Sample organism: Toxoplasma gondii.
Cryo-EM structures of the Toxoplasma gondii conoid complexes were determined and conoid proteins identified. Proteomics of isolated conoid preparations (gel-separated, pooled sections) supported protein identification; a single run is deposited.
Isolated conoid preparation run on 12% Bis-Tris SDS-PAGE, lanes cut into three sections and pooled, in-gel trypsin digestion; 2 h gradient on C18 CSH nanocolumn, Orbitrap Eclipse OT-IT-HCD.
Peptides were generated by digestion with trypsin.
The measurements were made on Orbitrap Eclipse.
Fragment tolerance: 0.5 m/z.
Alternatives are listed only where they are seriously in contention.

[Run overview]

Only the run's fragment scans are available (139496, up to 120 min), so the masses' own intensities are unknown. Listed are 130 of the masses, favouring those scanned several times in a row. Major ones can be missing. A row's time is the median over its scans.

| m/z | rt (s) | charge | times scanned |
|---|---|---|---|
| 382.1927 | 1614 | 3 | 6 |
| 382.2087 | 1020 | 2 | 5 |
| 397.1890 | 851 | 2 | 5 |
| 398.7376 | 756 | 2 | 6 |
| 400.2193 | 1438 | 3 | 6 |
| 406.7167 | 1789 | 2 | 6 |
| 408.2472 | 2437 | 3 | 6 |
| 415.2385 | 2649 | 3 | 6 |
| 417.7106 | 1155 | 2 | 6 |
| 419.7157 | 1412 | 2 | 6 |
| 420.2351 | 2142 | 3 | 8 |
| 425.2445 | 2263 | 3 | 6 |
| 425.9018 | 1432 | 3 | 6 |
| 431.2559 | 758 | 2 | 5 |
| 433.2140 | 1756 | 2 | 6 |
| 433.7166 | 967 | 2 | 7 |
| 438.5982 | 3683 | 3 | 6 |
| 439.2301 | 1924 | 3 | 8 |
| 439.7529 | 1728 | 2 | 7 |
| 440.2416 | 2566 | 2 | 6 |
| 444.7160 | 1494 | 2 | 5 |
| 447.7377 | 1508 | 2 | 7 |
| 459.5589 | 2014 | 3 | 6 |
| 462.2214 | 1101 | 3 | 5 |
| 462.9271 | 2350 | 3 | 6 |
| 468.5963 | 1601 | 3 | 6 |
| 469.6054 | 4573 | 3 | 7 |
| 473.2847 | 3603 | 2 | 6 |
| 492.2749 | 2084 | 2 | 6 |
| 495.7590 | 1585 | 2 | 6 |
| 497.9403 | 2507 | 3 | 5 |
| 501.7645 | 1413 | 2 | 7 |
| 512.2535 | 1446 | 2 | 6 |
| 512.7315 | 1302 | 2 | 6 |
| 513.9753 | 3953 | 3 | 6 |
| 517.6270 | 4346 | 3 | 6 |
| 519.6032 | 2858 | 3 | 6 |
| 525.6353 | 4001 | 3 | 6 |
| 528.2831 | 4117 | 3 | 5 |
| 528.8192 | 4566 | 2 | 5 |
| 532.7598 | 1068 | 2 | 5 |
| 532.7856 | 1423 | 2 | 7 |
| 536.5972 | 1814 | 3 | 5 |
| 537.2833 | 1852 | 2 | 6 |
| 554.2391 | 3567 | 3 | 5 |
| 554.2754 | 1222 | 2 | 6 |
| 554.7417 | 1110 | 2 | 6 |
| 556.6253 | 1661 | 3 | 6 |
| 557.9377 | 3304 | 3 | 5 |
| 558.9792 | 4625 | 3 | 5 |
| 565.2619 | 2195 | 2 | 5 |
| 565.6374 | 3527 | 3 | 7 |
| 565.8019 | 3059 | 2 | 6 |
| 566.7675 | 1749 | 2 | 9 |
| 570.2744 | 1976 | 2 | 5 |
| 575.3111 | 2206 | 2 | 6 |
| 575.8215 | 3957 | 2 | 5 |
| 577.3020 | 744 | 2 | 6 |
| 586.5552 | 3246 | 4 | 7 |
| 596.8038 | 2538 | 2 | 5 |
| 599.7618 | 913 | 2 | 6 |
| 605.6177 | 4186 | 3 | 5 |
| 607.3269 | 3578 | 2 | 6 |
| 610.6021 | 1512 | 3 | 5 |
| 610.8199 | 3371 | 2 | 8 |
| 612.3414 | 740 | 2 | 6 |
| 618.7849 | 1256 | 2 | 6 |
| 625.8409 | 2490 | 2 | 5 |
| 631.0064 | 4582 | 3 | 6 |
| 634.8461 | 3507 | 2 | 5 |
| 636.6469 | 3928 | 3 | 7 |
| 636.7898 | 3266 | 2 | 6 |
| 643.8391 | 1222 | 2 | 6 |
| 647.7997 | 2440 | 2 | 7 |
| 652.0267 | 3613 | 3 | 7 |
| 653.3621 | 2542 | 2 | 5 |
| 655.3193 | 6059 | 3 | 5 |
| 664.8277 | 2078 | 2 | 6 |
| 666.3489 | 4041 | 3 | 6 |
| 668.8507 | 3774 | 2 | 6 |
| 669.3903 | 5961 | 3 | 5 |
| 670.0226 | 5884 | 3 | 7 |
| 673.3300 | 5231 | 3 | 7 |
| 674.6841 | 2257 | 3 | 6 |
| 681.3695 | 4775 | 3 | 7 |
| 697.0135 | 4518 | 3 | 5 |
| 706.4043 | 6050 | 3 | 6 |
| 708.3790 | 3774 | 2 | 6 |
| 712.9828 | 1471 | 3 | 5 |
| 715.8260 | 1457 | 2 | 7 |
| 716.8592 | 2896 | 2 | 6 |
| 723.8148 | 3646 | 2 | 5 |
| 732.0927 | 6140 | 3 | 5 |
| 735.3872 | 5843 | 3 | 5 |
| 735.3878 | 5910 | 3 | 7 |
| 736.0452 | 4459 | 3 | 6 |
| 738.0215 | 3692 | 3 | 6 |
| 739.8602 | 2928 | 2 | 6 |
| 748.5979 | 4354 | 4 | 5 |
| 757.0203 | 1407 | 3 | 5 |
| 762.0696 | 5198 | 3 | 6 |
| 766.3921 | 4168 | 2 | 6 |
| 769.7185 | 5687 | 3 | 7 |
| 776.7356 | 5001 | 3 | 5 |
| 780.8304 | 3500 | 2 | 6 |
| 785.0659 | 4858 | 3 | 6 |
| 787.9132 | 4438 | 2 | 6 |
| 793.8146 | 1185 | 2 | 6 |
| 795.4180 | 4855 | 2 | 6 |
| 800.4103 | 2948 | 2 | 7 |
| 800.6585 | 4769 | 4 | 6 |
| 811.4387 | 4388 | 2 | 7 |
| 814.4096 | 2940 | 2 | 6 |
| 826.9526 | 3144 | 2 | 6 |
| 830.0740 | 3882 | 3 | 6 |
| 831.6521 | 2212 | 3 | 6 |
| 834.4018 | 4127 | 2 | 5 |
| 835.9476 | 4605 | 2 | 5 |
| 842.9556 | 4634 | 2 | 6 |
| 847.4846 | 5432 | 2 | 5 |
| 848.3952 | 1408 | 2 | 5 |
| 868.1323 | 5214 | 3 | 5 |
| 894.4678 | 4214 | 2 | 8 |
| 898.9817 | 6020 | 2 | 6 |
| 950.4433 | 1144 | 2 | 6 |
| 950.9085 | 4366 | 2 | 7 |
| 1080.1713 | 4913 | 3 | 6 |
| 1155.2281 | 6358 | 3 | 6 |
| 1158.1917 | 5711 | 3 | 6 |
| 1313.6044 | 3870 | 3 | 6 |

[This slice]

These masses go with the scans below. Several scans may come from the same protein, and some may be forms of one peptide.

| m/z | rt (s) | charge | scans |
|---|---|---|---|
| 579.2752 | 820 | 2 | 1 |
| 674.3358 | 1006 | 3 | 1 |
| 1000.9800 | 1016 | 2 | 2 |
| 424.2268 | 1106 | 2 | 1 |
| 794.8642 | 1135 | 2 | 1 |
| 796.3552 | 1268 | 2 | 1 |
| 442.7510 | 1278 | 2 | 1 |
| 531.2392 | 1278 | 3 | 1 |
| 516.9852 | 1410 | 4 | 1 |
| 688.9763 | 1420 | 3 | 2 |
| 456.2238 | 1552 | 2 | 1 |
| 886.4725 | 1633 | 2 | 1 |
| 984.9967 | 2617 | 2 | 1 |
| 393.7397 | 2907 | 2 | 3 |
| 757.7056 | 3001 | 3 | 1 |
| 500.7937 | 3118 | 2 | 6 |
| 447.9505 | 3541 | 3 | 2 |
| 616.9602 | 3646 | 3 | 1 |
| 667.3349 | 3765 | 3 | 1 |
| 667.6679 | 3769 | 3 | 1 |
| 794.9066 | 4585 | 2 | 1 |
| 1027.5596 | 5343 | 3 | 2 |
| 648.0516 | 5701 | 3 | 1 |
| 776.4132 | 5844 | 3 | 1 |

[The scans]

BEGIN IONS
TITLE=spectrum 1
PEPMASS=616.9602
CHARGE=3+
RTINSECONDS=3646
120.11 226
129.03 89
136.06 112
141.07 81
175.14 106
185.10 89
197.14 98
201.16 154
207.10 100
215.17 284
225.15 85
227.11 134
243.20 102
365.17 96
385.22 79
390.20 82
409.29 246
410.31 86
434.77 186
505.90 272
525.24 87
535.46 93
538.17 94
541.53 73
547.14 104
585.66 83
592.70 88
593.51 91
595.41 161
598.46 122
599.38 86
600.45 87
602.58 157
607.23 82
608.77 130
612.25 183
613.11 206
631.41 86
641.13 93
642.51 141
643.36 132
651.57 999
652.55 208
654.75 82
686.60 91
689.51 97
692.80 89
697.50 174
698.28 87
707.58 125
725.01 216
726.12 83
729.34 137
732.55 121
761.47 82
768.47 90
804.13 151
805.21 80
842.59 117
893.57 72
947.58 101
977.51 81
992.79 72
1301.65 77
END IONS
What it could be: {"ELASFPEVDEHWPHR": "99%"}
From: Slc30a2 protein (TGME49_251630, S8EW32)
Fragment matches:
120.11: immonium F
175.14: y1
215.17: a2
225.15: b2-H2O
243.20: b2
409.29: y3
410.31: y3 13C
434.77: y10 3+
595.41: y4
651.57: y10 2+
725.01: y11 2+
732.55: y5
768.47: y12 2+
804.13: y13 2+
1301.65: y10

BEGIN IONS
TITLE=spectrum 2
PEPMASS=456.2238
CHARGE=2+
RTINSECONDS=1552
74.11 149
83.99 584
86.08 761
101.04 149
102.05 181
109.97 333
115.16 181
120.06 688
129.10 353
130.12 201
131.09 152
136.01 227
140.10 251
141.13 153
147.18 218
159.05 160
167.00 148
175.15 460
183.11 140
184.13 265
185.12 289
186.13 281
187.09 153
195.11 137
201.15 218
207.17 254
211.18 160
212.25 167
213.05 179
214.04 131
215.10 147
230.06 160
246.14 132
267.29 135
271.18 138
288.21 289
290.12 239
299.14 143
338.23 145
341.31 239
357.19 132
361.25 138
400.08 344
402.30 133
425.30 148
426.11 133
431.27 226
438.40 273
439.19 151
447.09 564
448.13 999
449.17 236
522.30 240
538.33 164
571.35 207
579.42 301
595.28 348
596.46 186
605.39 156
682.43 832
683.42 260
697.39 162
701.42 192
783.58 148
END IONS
What it could be: {"QTSFC[Carbamidomethyl]LR": "99%"}
From: C3H1-type domain-containing protein (TGRH88_061540, A0A7J6JW67)
Fragment matches:
86.08: immonium L/I
101.04: a1
120.06: immonium F
175.15: y1
213.05: b2-NH3
230.06: b2
271.18: y2-NH3
288.21: y2
299.14: b3-H2O
447.09: prec-H2O 2+
448.13: y3
449.17: y3 13C
595.28: y4
682.43: y5
683.42: y5 13C

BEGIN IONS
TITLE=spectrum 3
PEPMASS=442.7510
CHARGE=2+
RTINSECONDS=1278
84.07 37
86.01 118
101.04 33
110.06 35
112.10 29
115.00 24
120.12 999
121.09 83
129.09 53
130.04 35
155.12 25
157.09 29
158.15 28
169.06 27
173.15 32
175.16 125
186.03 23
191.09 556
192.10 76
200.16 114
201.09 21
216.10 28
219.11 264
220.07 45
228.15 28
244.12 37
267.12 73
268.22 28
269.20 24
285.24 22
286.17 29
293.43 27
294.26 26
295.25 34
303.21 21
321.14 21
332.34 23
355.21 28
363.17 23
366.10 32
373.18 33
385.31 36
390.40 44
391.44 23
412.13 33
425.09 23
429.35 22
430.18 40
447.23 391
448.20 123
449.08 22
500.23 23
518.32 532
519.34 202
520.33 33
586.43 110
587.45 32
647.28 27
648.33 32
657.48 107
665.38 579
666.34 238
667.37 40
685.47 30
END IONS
What it could be: {"AGAALTPQR": "25%"}
From: Uncharacterized protein (TGME49_260380, S8F7I0), if the peptide is right
Fragment matches:
86.01: immonium L/I
101.04: a2
129.09: b2
175.16: y1
200.16: b3
285.24: y2-H2O
286.17: y2-NH3
303.21: y2
685.47: y6

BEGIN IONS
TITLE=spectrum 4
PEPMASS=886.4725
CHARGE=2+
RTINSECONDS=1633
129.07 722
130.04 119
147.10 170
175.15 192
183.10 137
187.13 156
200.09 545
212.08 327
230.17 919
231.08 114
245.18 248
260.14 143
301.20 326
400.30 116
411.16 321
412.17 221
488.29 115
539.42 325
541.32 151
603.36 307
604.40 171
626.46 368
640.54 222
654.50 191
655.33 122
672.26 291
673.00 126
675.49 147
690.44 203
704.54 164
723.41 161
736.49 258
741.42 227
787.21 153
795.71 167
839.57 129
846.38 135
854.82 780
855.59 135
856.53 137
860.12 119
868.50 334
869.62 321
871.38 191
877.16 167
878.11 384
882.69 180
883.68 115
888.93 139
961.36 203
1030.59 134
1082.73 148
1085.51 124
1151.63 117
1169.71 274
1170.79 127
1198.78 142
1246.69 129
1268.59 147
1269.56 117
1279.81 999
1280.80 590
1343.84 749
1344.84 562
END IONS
What it could be: {"AQTKPGGGNSALSPM[Oxidation]VLK": "99%"}
From: C3H1-type domain-containing protein (TGRH88_061540, A0A7J6JW67)
Fragment matches:
129.07: y1-H2O
147.10: y1
183.10: b2-NH3
200.09: b2
260.14: y2
301.20: b3
411.16: b4-H2O
488.29: y4-H2O
603.36: y5
640.54: b7
690.44: y6
736.49: y15 2+
787.21: y16 2+
856.53: y8-H2O
961.36: y9
1082.73: b12
1151.63: b13-H2O
1169.71: b13
1170.79: b13 13C
1246.69: y13
1343.84: y14
1344.84: y14 13C

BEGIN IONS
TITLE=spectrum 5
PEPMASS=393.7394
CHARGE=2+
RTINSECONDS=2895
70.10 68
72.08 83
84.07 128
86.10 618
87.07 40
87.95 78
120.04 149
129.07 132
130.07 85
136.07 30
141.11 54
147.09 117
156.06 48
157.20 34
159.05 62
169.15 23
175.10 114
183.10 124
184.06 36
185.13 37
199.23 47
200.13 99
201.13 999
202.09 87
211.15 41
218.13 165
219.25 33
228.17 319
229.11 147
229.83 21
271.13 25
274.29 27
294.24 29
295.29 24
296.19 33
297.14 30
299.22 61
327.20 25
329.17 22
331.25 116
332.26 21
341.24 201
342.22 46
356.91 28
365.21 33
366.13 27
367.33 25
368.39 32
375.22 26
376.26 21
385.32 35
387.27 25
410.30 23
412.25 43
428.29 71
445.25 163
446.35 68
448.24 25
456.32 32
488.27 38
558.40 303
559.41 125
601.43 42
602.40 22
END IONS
What it could be: none found

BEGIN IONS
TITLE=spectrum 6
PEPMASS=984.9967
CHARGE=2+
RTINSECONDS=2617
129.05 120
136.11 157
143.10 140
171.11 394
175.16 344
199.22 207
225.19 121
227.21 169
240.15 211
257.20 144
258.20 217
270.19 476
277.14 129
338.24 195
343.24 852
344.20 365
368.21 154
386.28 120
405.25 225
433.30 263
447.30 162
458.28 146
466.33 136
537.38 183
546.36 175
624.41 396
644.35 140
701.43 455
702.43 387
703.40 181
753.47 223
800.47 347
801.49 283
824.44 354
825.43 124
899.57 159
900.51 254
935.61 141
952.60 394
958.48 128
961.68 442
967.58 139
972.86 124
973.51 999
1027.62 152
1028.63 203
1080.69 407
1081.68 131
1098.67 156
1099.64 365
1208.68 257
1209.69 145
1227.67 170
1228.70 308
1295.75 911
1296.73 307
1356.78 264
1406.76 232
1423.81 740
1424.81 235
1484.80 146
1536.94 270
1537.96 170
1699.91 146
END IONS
What it could be: {"AVVYLQSQQQAESAQYR": "99%"}
From: C3H1-type domain-containing protein (TGRH88_061540, A0A7J6JW67)
Fragment matches:
136.11: immonium Y
143.10: a2
171.11: b2
175.16: y1
270.19: b3
338.24: y2
405.25: a4
433.30: b4
466.33: y3
537.38: y4
546.36: b5
624.41: y5
753.47: y6
824.44: y7
825.43: y7 13C
935.61: y8-NH3
952.60: y8
1080.69: y9
1081.68: y9 13C
1208.68: y10
1209.69: y10 13C
1295.75: y11
1296.73: y11 13C
1406.76: y12-NH3
1423.81: y12
1424.81: y12 13C
1536.94: y13
1537.96: y13 13C
1699.91: y14

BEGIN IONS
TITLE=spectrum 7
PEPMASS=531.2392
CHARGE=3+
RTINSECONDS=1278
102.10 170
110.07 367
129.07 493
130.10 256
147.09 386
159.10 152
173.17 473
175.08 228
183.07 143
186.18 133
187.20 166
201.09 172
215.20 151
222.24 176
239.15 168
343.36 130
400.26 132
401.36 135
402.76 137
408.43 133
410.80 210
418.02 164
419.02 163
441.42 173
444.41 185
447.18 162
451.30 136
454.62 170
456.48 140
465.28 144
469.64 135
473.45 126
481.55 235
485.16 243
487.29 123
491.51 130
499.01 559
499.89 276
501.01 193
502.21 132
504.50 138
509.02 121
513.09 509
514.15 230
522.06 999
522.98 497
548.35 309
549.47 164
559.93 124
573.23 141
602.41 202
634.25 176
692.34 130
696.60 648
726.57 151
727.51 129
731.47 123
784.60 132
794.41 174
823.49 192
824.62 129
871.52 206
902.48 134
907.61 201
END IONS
What it could be: {"M[Oxidation]AADVSVGGGESDQPR": "90%"}
From: Putative membrane protein (TGRH88_030000, A0A7J6K8N9)
Fragment matches:
110.07: b2 2+
175.08: y1
201.09: b2-H2O or y3 2+
400.26: y3
402.76: b9 2+
573.23: b6-H2O
602.41: y5
731.47: y6
902.48: y9

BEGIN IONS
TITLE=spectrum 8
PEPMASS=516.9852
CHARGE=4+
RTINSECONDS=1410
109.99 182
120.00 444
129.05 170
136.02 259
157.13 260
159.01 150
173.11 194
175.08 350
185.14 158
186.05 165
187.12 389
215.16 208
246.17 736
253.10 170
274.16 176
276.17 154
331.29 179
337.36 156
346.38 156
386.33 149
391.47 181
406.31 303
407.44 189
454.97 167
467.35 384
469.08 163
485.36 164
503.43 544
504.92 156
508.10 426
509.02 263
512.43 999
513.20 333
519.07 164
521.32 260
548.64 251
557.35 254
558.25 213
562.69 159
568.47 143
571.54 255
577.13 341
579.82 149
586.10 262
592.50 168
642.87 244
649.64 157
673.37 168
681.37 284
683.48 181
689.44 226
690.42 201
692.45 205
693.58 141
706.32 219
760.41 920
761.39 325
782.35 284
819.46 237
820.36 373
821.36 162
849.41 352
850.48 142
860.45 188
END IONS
What it could be: {"HGGDRPASSASFLTC[Carbamidomethyl]DGSSR": "99%"}
From: Slc30a2 protein (TGME49_251630, S8EW32)
Fragment matches:
120.00: immonium F
331.29: y3-H2O
346.38: b7 2+
406.31: y4
469.08: b10 2+
503.43: b11-H2O 2+
512.43: b11 2+
521.32: y5
586.10: b12 2+
673.37: b7-H2O
681.37: y6
760.41: b8-H2O
761.39: b8-H2O 13C
782.35: y7

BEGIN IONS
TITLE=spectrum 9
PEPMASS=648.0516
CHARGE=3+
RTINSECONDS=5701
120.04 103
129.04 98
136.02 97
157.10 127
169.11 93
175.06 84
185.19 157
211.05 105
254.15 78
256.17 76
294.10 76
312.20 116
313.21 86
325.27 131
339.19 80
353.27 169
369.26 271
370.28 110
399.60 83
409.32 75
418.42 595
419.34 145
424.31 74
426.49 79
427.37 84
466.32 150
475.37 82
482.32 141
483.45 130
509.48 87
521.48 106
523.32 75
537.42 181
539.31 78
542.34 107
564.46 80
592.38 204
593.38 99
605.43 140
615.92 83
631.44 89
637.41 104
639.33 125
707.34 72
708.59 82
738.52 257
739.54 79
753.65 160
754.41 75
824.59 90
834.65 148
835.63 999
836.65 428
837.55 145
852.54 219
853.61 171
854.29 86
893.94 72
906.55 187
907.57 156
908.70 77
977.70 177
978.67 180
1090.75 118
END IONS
What it could be: {"ESLGLPVGVIAAPPVLGGAPK": "90%"}
From: C3H1-type domain-containing protein (TGRH88_061540, A0A7J6JW67)
Fragment matches:
312.20: b3-H2O
369.26: b4-H2O
418.42: y9 2+
482.32: b5-H2O
542.34: y6
738.52: y8
739.54: y8 13C
753.65: b8
824.59: a9
834.65: b9-H2O
835.63: y9
836.65: y9 13C
852.54: b9
906.55: y10
977.70: y11
1090.75: y12

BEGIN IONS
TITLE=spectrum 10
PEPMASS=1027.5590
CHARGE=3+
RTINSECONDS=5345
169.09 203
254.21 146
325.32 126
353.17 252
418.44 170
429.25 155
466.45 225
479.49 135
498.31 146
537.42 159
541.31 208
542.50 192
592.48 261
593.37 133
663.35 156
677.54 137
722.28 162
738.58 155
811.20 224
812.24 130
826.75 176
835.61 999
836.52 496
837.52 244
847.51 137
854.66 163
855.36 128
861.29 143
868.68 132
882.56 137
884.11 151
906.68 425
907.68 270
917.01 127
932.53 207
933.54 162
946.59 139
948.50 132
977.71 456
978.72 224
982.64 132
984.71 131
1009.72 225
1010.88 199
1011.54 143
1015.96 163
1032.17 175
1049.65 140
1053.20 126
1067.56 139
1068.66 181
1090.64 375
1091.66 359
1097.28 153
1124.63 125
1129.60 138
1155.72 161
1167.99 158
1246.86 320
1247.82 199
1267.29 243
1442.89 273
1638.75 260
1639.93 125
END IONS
Against scan 9, this peptide measures about 1138.52 Da heavier. Recurring here: scan 9's y8, y9, y9 2+, y10, y11 and y12.
What it could be: {"EGAGEAGPGEGVKESLGLPVGVIAAPPVLGGAPK": "90%"}
From: C3H1-type domain-containing protein (TGRH88_061540, A0A7J6JW67)
Fragment matches:
169.09: b2-H2O
418.44: y9 2+
429.25: y5
722.28: y16 2+
738.58: y8
811.20: b18-H2O 2+
835.61: y9
836.52: y9 13C
855.36: b10
868.68: b19 2+
906.68: y10
907.68: y10 13C
946.59: b21 2+
977.71: y11
978.72: y11 13C
984.71: y33 3+
1011.54: b12
1090.64: y12
1246.86: y14
1247.82: y14 13C
1442.89: y16
1638.75: b18
1639.93: b18 13C

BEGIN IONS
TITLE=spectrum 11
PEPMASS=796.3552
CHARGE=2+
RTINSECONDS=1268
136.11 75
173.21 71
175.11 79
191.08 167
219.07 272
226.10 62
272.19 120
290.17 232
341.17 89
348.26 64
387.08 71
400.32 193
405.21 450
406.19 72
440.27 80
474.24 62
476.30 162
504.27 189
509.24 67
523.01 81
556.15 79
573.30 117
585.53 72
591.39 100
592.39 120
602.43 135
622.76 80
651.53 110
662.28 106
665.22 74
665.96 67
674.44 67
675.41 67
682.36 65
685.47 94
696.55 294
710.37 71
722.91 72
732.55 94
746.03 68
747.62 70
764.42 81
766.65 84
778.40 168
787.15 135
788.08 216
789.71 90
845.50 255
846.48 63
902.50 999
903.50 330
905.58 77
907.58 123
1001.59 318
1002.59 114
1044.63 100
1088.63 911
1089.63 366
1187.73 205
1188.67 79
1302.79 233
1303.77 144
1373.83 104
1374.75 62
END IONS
Same neutral mass as scan 7, at another charge and at about the same time. Recurring here: scan 7's y1, y3, y5 and y9.
What it could be: {"M[Oxidation]AADVSVGGGESDQPR": "99%"}
From: Putative membrane protein (TGRH88_030000, A0A7J6K8N9)
Fragment matches:
175.11: y1
191.08: a2
219.07: b2
272.19: b3-H2O or y2
290.17: b3
387.08: b4-H2O
400.32: y3
405.21: b4
406.19: b4 13C
476.30: a5
504.27: b5
573.30: b6-H2O
591.39: b6
602.43: y5
722.91: y15 2+
747.62: b8
845.50: y8
846.48: y8 13C
902.50: y9
903.50: y9 13C
1001.59: y10
1002.59: y10 13C
1088.63: y11
1089.63: y11 13C
1187.73: y12
1188.67: y12 13C
1302.79: y13
1303.77: y13 13C
1373.83: y14
1374.75: y14 13C

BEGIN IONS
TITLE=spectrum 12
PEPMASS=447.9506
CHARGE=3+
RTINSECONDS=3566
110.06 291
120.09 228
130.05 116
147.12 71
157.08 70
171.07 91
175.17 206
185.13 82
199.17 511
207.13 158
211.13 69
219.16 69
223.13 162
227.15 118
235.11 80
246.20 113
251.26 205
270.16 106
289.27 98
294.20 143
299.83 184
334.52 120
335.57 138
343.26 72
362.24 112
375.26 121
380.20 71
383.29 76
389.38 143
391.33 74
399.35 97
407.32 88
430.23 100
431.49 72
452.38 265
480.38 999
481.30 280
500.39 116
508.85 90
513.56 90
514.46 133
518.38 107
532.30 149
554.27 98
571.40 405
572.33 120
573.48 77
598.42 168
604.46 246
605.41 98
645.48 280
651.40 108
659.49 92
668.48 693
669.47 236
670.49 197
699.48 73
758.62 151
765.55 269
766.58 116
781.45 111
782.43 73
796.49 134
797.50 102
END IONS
What it could be: {"RLPLPPPPLVSR": "99%"}
From: C3H1-type domain-containing protein (TGRH88_061540, A0A7J6JW67)
Fragment matches:
157.08: y1-H2O
175.17: y1
270.16: b2
289.27: b5 2+
343.26: y3-H2O
383.29: y7 2+
452.38: a4
480.38: b4
481.30: b4 13C
571.40: y5
572.33: y5 13C
668.48: y6
669.47: y6 13C
765.55: y7
766.58: y7 13C

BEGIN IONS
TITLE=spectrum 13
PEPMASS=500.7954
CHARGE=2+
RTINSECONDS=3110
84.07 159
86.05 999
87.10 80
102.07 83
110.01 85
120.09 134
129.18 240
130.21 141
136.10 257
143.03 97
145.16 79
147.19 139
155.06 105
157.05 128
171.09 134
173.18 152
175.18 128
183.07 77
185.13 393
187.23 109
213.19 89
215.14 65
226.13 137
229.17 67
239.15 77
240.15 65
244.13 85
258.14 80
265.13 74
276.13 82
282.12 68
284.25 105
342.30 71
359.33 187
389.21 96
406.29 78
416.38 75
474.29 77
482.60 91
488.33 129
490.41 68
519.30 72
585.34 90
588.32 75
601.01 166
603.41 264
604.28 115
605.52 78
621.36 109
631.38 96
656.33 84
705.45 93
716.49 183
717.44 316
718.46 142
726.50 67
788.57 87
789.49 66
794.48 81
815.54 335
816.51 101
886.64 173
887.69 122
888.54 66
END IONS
What it could be: none found

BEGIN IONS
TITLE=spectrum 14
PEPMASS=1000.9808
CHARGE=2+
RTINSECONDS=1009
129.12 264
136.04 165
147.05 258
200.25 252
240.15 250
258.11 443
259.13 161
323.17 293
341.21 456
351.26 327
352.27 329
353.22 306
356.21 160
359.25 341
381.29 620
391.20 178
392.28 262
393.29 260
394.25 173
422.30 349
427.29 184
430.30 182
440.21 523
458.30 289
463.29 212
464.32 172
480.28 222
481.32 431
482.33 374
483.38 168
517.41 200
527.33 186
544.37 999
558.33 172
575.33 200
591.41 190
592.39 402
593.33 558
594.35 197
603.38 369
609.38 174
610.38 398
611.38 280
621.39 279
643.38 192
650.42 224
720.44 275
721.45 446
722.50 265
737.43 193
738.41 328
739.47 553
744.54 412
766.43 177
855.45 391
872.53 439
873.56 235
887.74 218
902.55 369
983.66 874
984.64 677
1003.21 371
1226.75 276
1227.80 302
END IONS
What it could be: {"NLQASSSSPEKPEESPASR": "90%"}
From: Slc30a2 protein (TGME49_251630, S8EW32)
Fragment matches:
200.25: a2
356.21: b3
427.29: b4
430.30: y4
517.41: y5
744.54: y14 2+
872.53: y8 or b9
887.74: y17 2+
1226.75: y11 or b12

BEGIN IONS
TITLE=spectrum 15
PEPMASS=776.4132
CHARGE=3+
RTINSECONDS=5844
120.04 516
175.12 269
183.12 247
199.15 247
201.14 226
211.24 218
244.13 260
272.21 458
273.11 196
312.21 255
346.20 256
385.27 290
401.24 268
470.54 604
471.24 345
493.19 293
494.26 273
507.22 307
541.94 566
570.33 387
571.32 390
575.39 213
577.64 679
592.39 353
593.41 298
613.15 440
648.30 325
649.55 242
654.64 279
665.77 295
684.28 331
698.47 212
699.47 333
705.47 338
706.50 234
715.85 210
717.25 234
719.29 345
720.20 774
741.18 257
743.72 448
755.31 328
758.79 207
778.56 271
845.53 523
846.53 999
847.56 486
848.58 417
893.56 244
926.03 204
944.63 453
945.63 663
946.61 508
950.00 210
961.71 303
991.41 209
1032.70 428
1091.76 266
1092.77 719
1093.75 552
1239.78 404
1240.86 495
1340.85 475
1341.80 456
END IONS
What it could be: {"VPGM[Oxidation]SPAAAAAAAAAAALAAAAM[Oxidation]AAKK": "60%"}
From: C3H1-type domain-containing protein (TGRH88_061540, A0A7J6JW67), if the peptide is right
Fragment matches:
201.14: b4 2+
346.20: y3
401.24: b4
541.94: b13 2+
577.64: b14 2+
613.15: b15 2+
648.30: b16 2+
684.28: b17 2+
743.72: y26 3+
961.71: y10
991.41: b24 2+
1032.70: y11

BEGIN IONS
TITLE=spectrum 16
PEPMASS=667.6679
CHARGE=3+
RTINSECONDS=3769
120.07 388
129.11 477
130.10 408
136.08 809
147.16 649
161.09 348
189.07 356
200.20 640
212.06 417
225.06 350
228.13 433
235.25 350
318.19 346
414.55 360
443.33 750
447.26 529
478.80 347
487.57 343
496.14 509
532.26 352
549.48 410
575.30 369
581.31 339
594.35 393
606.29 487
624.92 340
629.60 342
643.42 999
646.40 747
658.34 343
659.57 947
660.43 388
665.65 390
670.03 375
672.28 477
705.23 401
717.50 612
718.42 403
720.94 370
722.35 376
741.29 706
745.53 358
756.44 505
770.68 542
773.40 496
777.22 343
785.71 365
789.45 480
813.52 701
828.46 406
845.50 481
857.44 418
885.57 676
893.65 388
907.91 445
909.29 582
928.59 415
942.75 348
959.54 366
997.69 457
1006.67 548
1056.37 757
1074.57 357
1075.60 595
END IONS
What it could be: {"NPAAAAM[Oxidation]LEAAQQAAQAAASK selected as M+1": "98%"}
From: C3H1-type domain-containing protein (TGRH88_061540, A0A7J6JW67)
Fragment matches:
129.11: y1-H2O
147.16: y1
212.06: b2
447.26: y5
478.80: b10 2+
487.57: y10 2+
575.30: y6
643.42: b7
646.40: y7
717.50: y8
756.44: b8
845.50: y9

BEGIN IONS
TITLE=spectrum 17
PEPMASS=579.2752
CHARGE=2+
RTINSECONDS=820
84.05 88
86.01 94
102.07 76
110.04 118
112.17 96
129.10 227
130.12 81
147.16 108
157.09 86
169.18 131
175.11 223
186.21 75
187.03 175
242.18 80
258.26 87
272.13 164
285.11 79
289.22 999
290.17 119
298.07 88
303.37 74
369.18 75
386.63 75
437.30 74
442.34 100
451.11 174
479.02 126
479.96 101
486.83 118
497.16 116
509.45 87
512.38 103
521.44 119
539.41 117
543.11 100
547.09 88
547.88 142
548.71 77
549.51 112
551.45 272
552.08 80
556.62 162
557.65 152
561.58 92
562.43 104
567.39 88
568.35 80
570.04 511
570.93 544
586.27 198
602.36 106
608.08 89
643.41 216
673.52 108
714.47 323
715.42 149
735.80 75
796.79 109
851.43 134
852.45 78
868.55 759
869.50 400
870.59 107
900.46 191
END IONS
What it could be: {"EGAGEAGPGEGVK": "99%"}
From: C3H1-type domain-containing protein (TGRH88_061540, A0A7J6JW67)
Fragment matches:
102.07: a1
129.10: y1-H2O
147.16: y1
169.18: b2-H2O
187.03: b2
258.26: b3
303.37: y3
497.16: b6-H2O
570.04: prec-H2O 2+
586.27: y6
643.41: y7
714.47: y8
715.42: y8 13C
900.46: y10

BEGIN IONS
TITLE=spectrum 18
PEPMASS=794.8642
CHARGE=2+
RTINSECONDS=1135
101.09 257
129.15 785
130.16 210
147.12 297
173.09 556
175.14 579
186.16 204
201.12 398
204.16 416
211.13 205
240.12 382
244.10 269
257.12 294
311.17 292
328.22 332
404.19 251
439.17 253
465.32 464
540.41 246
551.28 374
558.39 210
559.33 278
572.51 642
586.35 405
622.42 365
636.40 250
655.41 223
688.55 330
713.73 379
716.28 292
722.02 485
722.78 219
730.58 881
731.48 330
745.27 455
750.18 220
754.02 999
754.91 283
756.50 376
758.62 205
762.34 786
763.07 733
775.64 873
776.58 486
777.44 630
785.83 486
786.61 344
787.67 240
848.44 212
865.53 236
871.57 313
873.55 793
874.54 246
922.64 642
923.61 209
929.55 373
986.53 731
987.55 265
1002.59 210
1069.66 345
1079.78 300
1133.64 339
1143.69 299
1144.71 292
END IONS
What it could be: {"QQAQM[Oxidation]GPPLAM[Oxidation]GGDR": "99%"}
From: C3H1-type domain-containing protein (TGRH88_061540, A0A7J6JW67)
Fragment matches:
101.09: a1
175.14: y1
240.12: b2-NH3
257.12: b2
311.17: b3-NH3
328.22: b3
404.19: y4
439.17: b4-NH3
465.32: y9 2+
551.28: y5
558.39: y11-H2O 2+
586.35: b5-NH3
622.42: y6
785.83: prec-H2O 2+
929.55: y9
986.53: y10
987.55: y10 13C
1133.64: y11

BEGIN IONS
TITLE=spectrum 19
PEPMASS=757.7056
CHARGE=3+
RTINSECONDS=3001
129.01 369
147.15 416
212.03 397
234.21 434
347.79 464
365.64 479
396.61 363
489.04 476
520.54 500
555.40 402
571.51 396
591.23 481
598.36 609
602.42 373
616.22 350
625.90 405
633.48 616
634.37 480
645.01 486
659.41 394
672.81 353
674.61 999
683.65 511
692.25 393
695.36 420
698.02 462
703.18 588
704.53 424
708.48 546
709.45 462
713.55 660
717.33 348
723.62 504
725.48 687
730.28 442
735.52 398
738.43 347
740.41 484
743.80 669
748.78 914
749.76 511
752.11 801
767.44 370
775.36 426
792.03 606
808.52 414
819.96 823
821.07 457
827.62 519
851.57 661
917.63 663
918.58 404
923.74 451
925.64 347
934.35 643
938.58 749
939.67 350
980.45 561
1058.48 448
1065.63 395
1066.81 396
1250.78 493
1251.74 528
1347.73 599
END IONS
What it could be: {"IGSSNSSPPPPPSQSFLNQSSR": "90%"}
From: C3H1-type domain-containing protein (TGRH88_061540, A0A7J6JW67)
Fragment matches:
625.90: y11 2+
633.48: b7
674.61: y12 2+
704.53: y6
752.11: prec-H2O 3+
819.96: y15 2+
851.57: y7
938.58: y8
939.67: y8 13C
1250.78: y11
1347.73: y12

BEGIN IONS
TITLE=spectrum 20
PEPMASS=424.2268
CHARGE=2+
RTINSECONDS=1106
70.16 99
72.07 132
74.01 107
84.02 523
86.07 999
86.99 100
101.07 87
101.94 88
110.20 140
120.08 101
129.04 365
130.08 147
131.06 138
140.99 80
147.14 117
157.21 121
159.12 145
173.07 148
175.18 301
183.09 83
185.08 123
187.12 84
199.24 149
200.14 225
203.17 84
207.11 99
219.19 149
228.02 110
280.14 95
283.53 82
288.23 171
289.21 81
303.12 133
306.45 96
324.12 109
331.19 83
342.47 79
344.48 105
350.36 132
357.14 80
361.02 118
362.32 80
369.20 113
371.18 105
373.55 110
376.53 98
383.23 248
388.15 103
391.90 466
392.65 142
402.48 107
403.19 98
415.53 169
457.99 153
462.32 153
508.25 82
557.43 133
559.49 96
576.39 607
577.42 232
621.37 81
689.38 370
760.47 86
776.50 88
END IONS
What it could be: {"ATVLC[Carbamidomethyl]QR": "55%"}
From: Slc30a2 protein (TGME49_251630, S8EW32), if the peptide is right
Fragment matches:
72.07: immonium V
86.07: immonium L/I
157.21: y1-H2O
173.07: b2
175.18: y1
303.12: y2
415.53: prec-H2O 2+
576.39: y4
577.42: y4 13C
776.50: y6

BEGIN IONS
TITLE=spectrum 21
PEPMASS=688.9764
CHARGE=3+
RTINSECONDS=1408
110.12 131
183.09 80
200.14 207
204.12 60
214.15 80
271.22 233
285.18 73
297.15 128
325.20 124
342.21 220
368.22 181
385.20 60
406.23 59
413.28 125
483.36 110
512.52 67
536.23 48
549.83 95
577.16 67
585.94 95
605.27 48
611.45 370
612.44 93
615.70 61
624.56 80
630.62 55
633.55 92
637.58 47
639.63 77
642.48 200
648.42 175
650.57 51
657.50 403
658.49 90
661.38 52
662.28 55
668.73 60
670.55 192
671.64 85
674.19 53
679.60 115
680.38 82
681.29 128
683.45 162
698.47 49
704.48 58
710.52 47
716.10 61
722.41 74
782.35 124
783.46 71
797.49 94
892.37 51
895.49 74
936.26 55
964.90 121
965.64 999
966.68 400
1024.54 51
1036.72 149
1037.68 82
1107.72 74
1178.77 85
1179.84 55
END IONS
The same neutral mass as scan 8, at another charge and at about the same time. The peaks in common include that scan's b11 2+, b12 2+, y4, y6 and y7.
What it could be: {"HGGDRPASSASFLTC[Carbamidomethyl]DGSSR": "90%"}
From: Slc30a2 protein (TGME49_251630, S8EW32)
Fragment matches:
110.12: immonium H
342.21: b11 3+
406.23: y4
512.52: b11 2+
585.94: b12 2+
624.56: y18 3+
633.55: b13-H2O 2+
642.48: b13 2+
681.29: y6
782.35: y7
783.46: y7 13C
895.49: y8
964.90: y19 2+
1024.54: y9-H2O

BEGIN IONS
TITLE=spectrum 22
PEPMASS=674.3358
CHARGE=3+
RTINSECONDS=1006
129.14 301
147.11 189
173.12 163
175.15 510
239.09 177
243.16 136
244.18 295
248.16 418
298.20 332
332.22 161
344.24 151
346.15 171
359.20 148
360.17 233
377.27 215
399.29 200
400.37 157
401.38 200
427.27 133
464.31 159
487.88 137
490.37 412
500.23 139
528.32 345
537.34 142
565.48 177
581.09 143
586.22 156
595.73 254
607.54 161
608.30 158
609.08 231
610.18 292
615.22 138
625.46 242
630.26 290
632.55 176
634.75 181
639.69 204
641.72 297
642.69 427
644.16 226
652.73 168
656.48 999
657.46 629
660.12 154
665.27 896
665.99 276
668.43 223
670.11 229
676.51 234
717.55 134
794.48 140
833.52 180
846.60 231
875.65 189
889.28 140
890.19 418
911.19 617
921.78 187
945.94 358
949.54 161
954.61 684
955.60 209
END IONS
What it could be: {"LSSSRPYTGPEETSREPK": "99%"}
From: C3H1-type domain-containing protein (TGRH88_061540, A0A7J6JW67)
Fragment matches:
129.14: y1-H2O
147.11: y1
173.12: a2
244.18: y2
359.20: y6 2+
565.48: y10 2+
652.73: b12 2+
668.43: prec-H2O 3+
717.55: y6
846.60: y7
889.28: b16 2+
911.19: y16 2+
949.54: b9
954.61: y17 2+

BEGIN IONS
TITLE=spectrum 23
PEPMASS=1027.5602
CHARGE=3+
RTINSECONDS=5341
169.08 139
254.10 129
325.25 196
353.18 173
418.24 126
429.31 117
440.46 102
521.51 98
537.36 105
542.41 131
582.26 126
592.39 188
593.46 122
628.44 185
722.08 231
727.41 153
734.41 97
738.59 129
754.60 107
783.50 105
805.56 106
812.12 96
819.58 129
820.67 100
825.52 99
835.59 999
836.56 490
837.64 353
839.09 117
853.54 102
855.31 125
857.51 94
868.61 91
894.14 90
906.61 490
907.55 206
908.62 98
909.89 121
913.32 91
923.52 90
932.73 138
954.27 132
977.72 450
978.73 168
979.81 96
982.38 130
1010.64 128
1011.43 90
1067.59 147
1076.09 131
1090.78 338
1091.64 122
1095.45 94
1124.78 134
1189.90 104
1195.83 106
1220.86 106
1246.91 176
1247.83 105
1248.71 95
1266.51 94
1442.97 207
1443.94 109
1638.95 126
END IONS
The same precursor as scan 10 and at about the same time. The peaks in common include that scan's y8, y9, y10, y11, y12, y14, y16 and y16 2+.
What it could be: {"EGAGEAGPGEGVKESLGLPVGVIAAPPVLGGAPK": "90%"}
From: C3H1-type domain-containing protein (TGRH88_061540, A0A7J6JW67)
Fragment matches:
169.08: b2-H2O
429.31: y5
542.41: y6
722.08: y16 2+
738.59: y8
754.60: b17-H2O 2+
835.59: y9
836.56: y9 13C
855.31: b10 or y19-NH3 2+
868.61: b19 2+
906.61: y10
907.55: y10 13C
977.72: y11
978.73: y11 13C
1090.78: y12
1091.64: y12 13C
1189.90: y13
1220.86: b27 2+
1246.91: y14
1247.83: y14 13C
1442.97: y16
1443.94: y16 13C
1638.95: b18

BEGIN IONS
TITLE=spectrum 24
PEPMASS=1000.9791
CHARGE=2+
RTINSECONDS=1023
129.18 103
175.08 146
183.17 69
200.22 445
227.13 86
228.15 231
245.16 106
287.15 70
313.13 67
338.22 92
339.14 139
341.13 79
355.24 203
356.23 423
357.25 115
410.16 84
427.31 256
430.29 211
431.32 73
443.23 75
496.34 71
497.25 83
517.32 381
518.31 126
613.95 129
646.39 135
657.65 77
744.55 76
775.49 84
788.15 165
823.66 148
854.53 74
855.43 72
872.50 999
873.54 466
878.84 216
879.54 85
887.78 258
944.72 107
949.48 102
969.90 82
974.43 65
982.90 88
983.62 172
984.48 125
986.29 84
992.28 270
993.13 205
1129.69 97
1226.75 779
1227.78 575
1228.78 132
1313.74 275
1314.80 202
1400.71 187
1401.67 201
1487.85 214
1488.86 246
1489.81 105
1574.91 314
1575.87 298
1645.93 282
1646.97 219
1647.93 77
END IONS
The same precursor as scan 14 and at about the same time. The peaks in common include that scan's b3, b4, y4, y5, y14 2+ and y17 2+.
What it could be: {"NLQASSSSPEKPEESPASR": "99%"}
From: Slc30a2 protein (TGME49_251630, S8EW32)
Fragment matches:
175.08: y1
200.22: a2
228.15: b2
245.16: y2-NH3
338.22: b3-H2O
339.14: b3-NH3
356.23: b3
357.25: b3 13C
410.16: b4-NH3
427.31: b4
430.29: y4
431.32: y4 13C
496.34: b5-H2O
497.25: b5-NH3
517.32: y5
518.31: y5 13C
613.95: y11 2+ or b12 2+
646.39: y6
657.65: y12 2+
744.55: y14 2+
775.49: y7 or b8
788.15: y15 2+
823.66: y16 2+
872.50: y8 or b9
887.78: y17 2+
983.62: y9-NH3 or b10-H2O
992.28: prec-H2O 2+
1129.69: y10 or b11
1226.75: y11
1227.78: y11 13C
1313.74: y12
1314.80: y12 13C
1400.71: y13
1401.67: y13 13C
1487.85: y14
1488.86: y14 13C
1574.91: y15
1575.87: y15 13C
1645.93: y16
1646.97: y16 13C

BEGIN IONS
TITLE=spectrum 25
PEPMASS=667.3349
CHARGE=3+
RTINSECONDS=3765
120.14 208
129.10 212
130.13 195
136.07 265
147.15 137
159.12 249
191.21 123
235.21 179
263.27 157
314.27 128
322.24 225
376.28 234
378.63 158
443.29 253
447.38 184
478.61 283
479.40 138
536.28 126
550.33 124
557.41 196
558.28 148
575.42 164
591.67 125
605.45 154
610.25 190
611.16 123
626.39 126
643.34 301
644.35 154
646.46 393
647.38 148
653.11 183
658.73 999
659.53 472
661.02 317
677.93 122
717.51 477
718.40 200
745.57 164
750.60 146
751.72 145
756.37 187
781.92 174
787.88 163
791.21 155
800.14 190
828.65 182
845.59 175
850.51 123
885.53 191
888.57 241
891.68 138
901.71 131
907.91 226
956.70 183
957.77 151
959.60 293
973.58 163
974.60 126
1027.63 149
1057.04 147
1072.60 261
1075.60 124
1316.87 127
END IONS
What it could be: {"NPAAAAM[Oxidation]LEAAQQAAQAAASK": "98%"}
From: C3H1-type domain-containing protein (TGRH88_061540, A0A7J6JW67)
Fragment matches:
147.15: y1
376.28: y4
447.38: y5
557.41: y6-H2O
575.42: y6
643.34: b7
644.35: b7 13C
646.46: y7
647.38: y7 13C
661.02: prec-H2O 3+
677.93: b14 2+
717.51: y8
718.40: y8 13C
756.37: b8
845.59: y9
850.51: y18-H2O 2+
885.53: b9
973.58: y10
974.60: y10 13C
1027.63: b11 or y11-NH3

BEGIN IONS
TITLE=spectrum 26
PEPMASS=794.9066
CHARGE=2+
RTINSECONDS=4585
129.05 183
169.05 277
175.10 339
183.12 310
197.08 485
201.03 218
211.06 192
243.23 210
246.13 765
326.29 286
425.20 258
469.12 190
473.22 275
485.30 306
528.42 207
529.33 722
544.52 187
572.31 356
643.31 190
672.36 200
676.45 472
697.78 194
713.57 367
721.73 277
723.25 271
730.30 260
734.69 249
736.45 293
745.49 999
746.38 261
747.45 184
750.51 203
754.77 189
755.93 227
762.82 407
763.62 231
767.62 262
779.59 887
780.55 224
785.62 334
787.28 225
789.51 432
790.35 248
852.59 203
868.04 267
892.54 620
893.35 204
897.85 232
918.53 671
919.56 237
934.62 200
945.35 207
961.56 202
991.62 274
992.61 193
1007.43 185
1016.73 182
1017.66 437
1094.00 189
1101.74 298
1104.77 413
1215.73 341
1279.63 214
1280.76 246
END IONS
What it could be: {"VPIDM[Oxidation]VELFPADAR": "99%"}
From: C3H1-type domain-containing protein (TGRH88_061540, A0A7J6JW67)
Fragment matches:
169.05: a2
175.10: y1
197.08: b2
246.13: y2
425.20: b4
529.33: y5
572.31: b5
643.31: a6
676.45: y6
745.49: y13 2+
785.62: prec-H2O 2+
789.51: y7
790.35: y7 13C
918.53: y8
919.56: y8 13C
1017.66: y9
1279.63: y11

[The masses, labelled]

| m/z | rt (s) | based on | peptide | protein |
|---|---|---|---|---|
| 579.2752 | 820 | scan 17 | EGAGEAGPGEGVK | C3H1-type domain-containing protein (A0A7J6JW67) |
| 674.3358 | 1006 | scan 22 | LSSSRPYTGPEETSREPK | C3H1-type domain-containing protein (A0A7J6JW67) |
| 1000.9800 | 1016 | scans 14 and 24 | NLQASSSSPEKPEESPASR | Slc30a2 protein (S8EW32) |
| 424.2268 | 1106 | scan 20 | ATVLC[Carbamidomethyl]QR (uncertain) | Slc30a2 protein (S8EW32), if the peptide is right |
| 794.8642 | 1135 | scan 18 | QQAQM[Oxidation]GPPLAM[Oxidation]GGDR | C3H1-type domain-containing protein (A0A7J6JW67) |
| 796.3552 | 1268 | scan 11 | M[Oxidation]AADVSVGGGESDQPR | Putative membrane protein (A0A7J6K8N9) |
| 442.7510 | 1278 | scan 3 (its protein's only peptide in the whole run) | AGAALTPQR (only a guess) | Uncharacterized protein (S8F7I0), if the peptide is right (rests on one peptide) |
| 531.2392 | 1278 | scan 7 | M[Oxidation]AADVSVGGGESDQPR | Putative membrane protein (A0A7J6K8N9) |
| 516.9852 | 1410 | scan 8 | HGGDRPASSASFLTC[Carbamidomethyl]DGSSR | Slc30a2 protein (S8EW32) |
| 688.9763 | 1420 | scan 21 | HGGDRPASSASFLTC[Carbamidomethyl]DGSSR | Slc30a2 protein (S8EW32) |
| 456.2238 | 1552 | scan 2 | QTSFC[Carbamidomethyl]LR | C3H1-type domain-containing protein (A0A7J6JW67) |
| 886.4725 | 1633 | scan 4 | AQTKPGGGNSALSPM[Oxidation]VLK | C3H1-type domain-containing protein (A0A7J6JW67) |
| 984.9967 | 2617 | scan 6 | AVVYLQSQQQAESAQYR | C3H1-type domain-containing protein (A0A7J6JW67) |
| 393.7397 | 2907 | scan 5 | not assigned | - |
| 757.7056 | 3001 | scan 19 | IGSSNSSPPPPPSQSFLNQSSR | C3H1-type domain-containing protein (A0A7J6JW67) |
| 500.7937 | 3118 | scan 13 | not assigned | - |
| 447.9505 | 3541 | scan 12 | RLPLPPPPLVSR | C3H1-type domain-containing protein (A0A7J6JW67) |
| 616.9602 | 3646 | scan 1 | ELASFPEVDEHWPHR | Slc30a2 protein (S8EW32) |
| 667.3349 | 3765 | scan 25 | NPAAAAM[Oxidation]LEAAQQAAQAAASK | C3H1-type domain-containing protein (A0A7J6JW67) |
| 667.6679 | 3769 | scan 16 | NPAAAAM[Oxidation]LEAAQQAAQAAASK selected as M+1 | C3H1-type domain-containing protein (A0A7J6JW67) |
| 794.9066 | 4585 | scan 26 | VPIDM[Oxidation]VELFPADAR | C3H1-type domain-containing protein (A0A7J6JW67) |
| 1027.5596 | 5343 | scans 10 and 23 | EGAGEAGPGEGVKESLGLPVGVIAAPPVLGGAPK | C3H1-type domain-containing protein (A0A7J6JW67) |
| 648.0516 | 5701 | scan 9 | ESLGLPVGVIAAPPVLGGAPK | C3H1-type domain-containing protein (A0A7J6JW67) |
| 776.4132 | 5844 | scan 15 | VPGM[Oxidation]SPAAAAAAAAAAALAAAAM[Oxidation]AAKK (uncertain) | C3H1-type domain-containing protein (A0A7J6JW67), if the peptide is right |

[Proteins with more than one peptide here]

- Scans 1, 8, 14, 21 and 24: 3 peptides of Slc30a2 protein (TGME49_251630, S8EW32). These scans cover residues 319-338, 387-401 and 620-638 of its 920 residues. Scan 20 may belong here too.
- Scans 2, 4, 6, 9, 10, 12, 16, 17, 18, 19, 22, 23, 25 and 26: 12 peptides of C3H1-type domain-containing protein (TGRH88_061540, A0A7J6JW67). These scans cover residues 490-501, 552-558, 583-613, 871-888, 1191-1208, 1745-1778, 1909-1923 and 2116-2158 of its 2303 residues. Scan 15 may belong here too.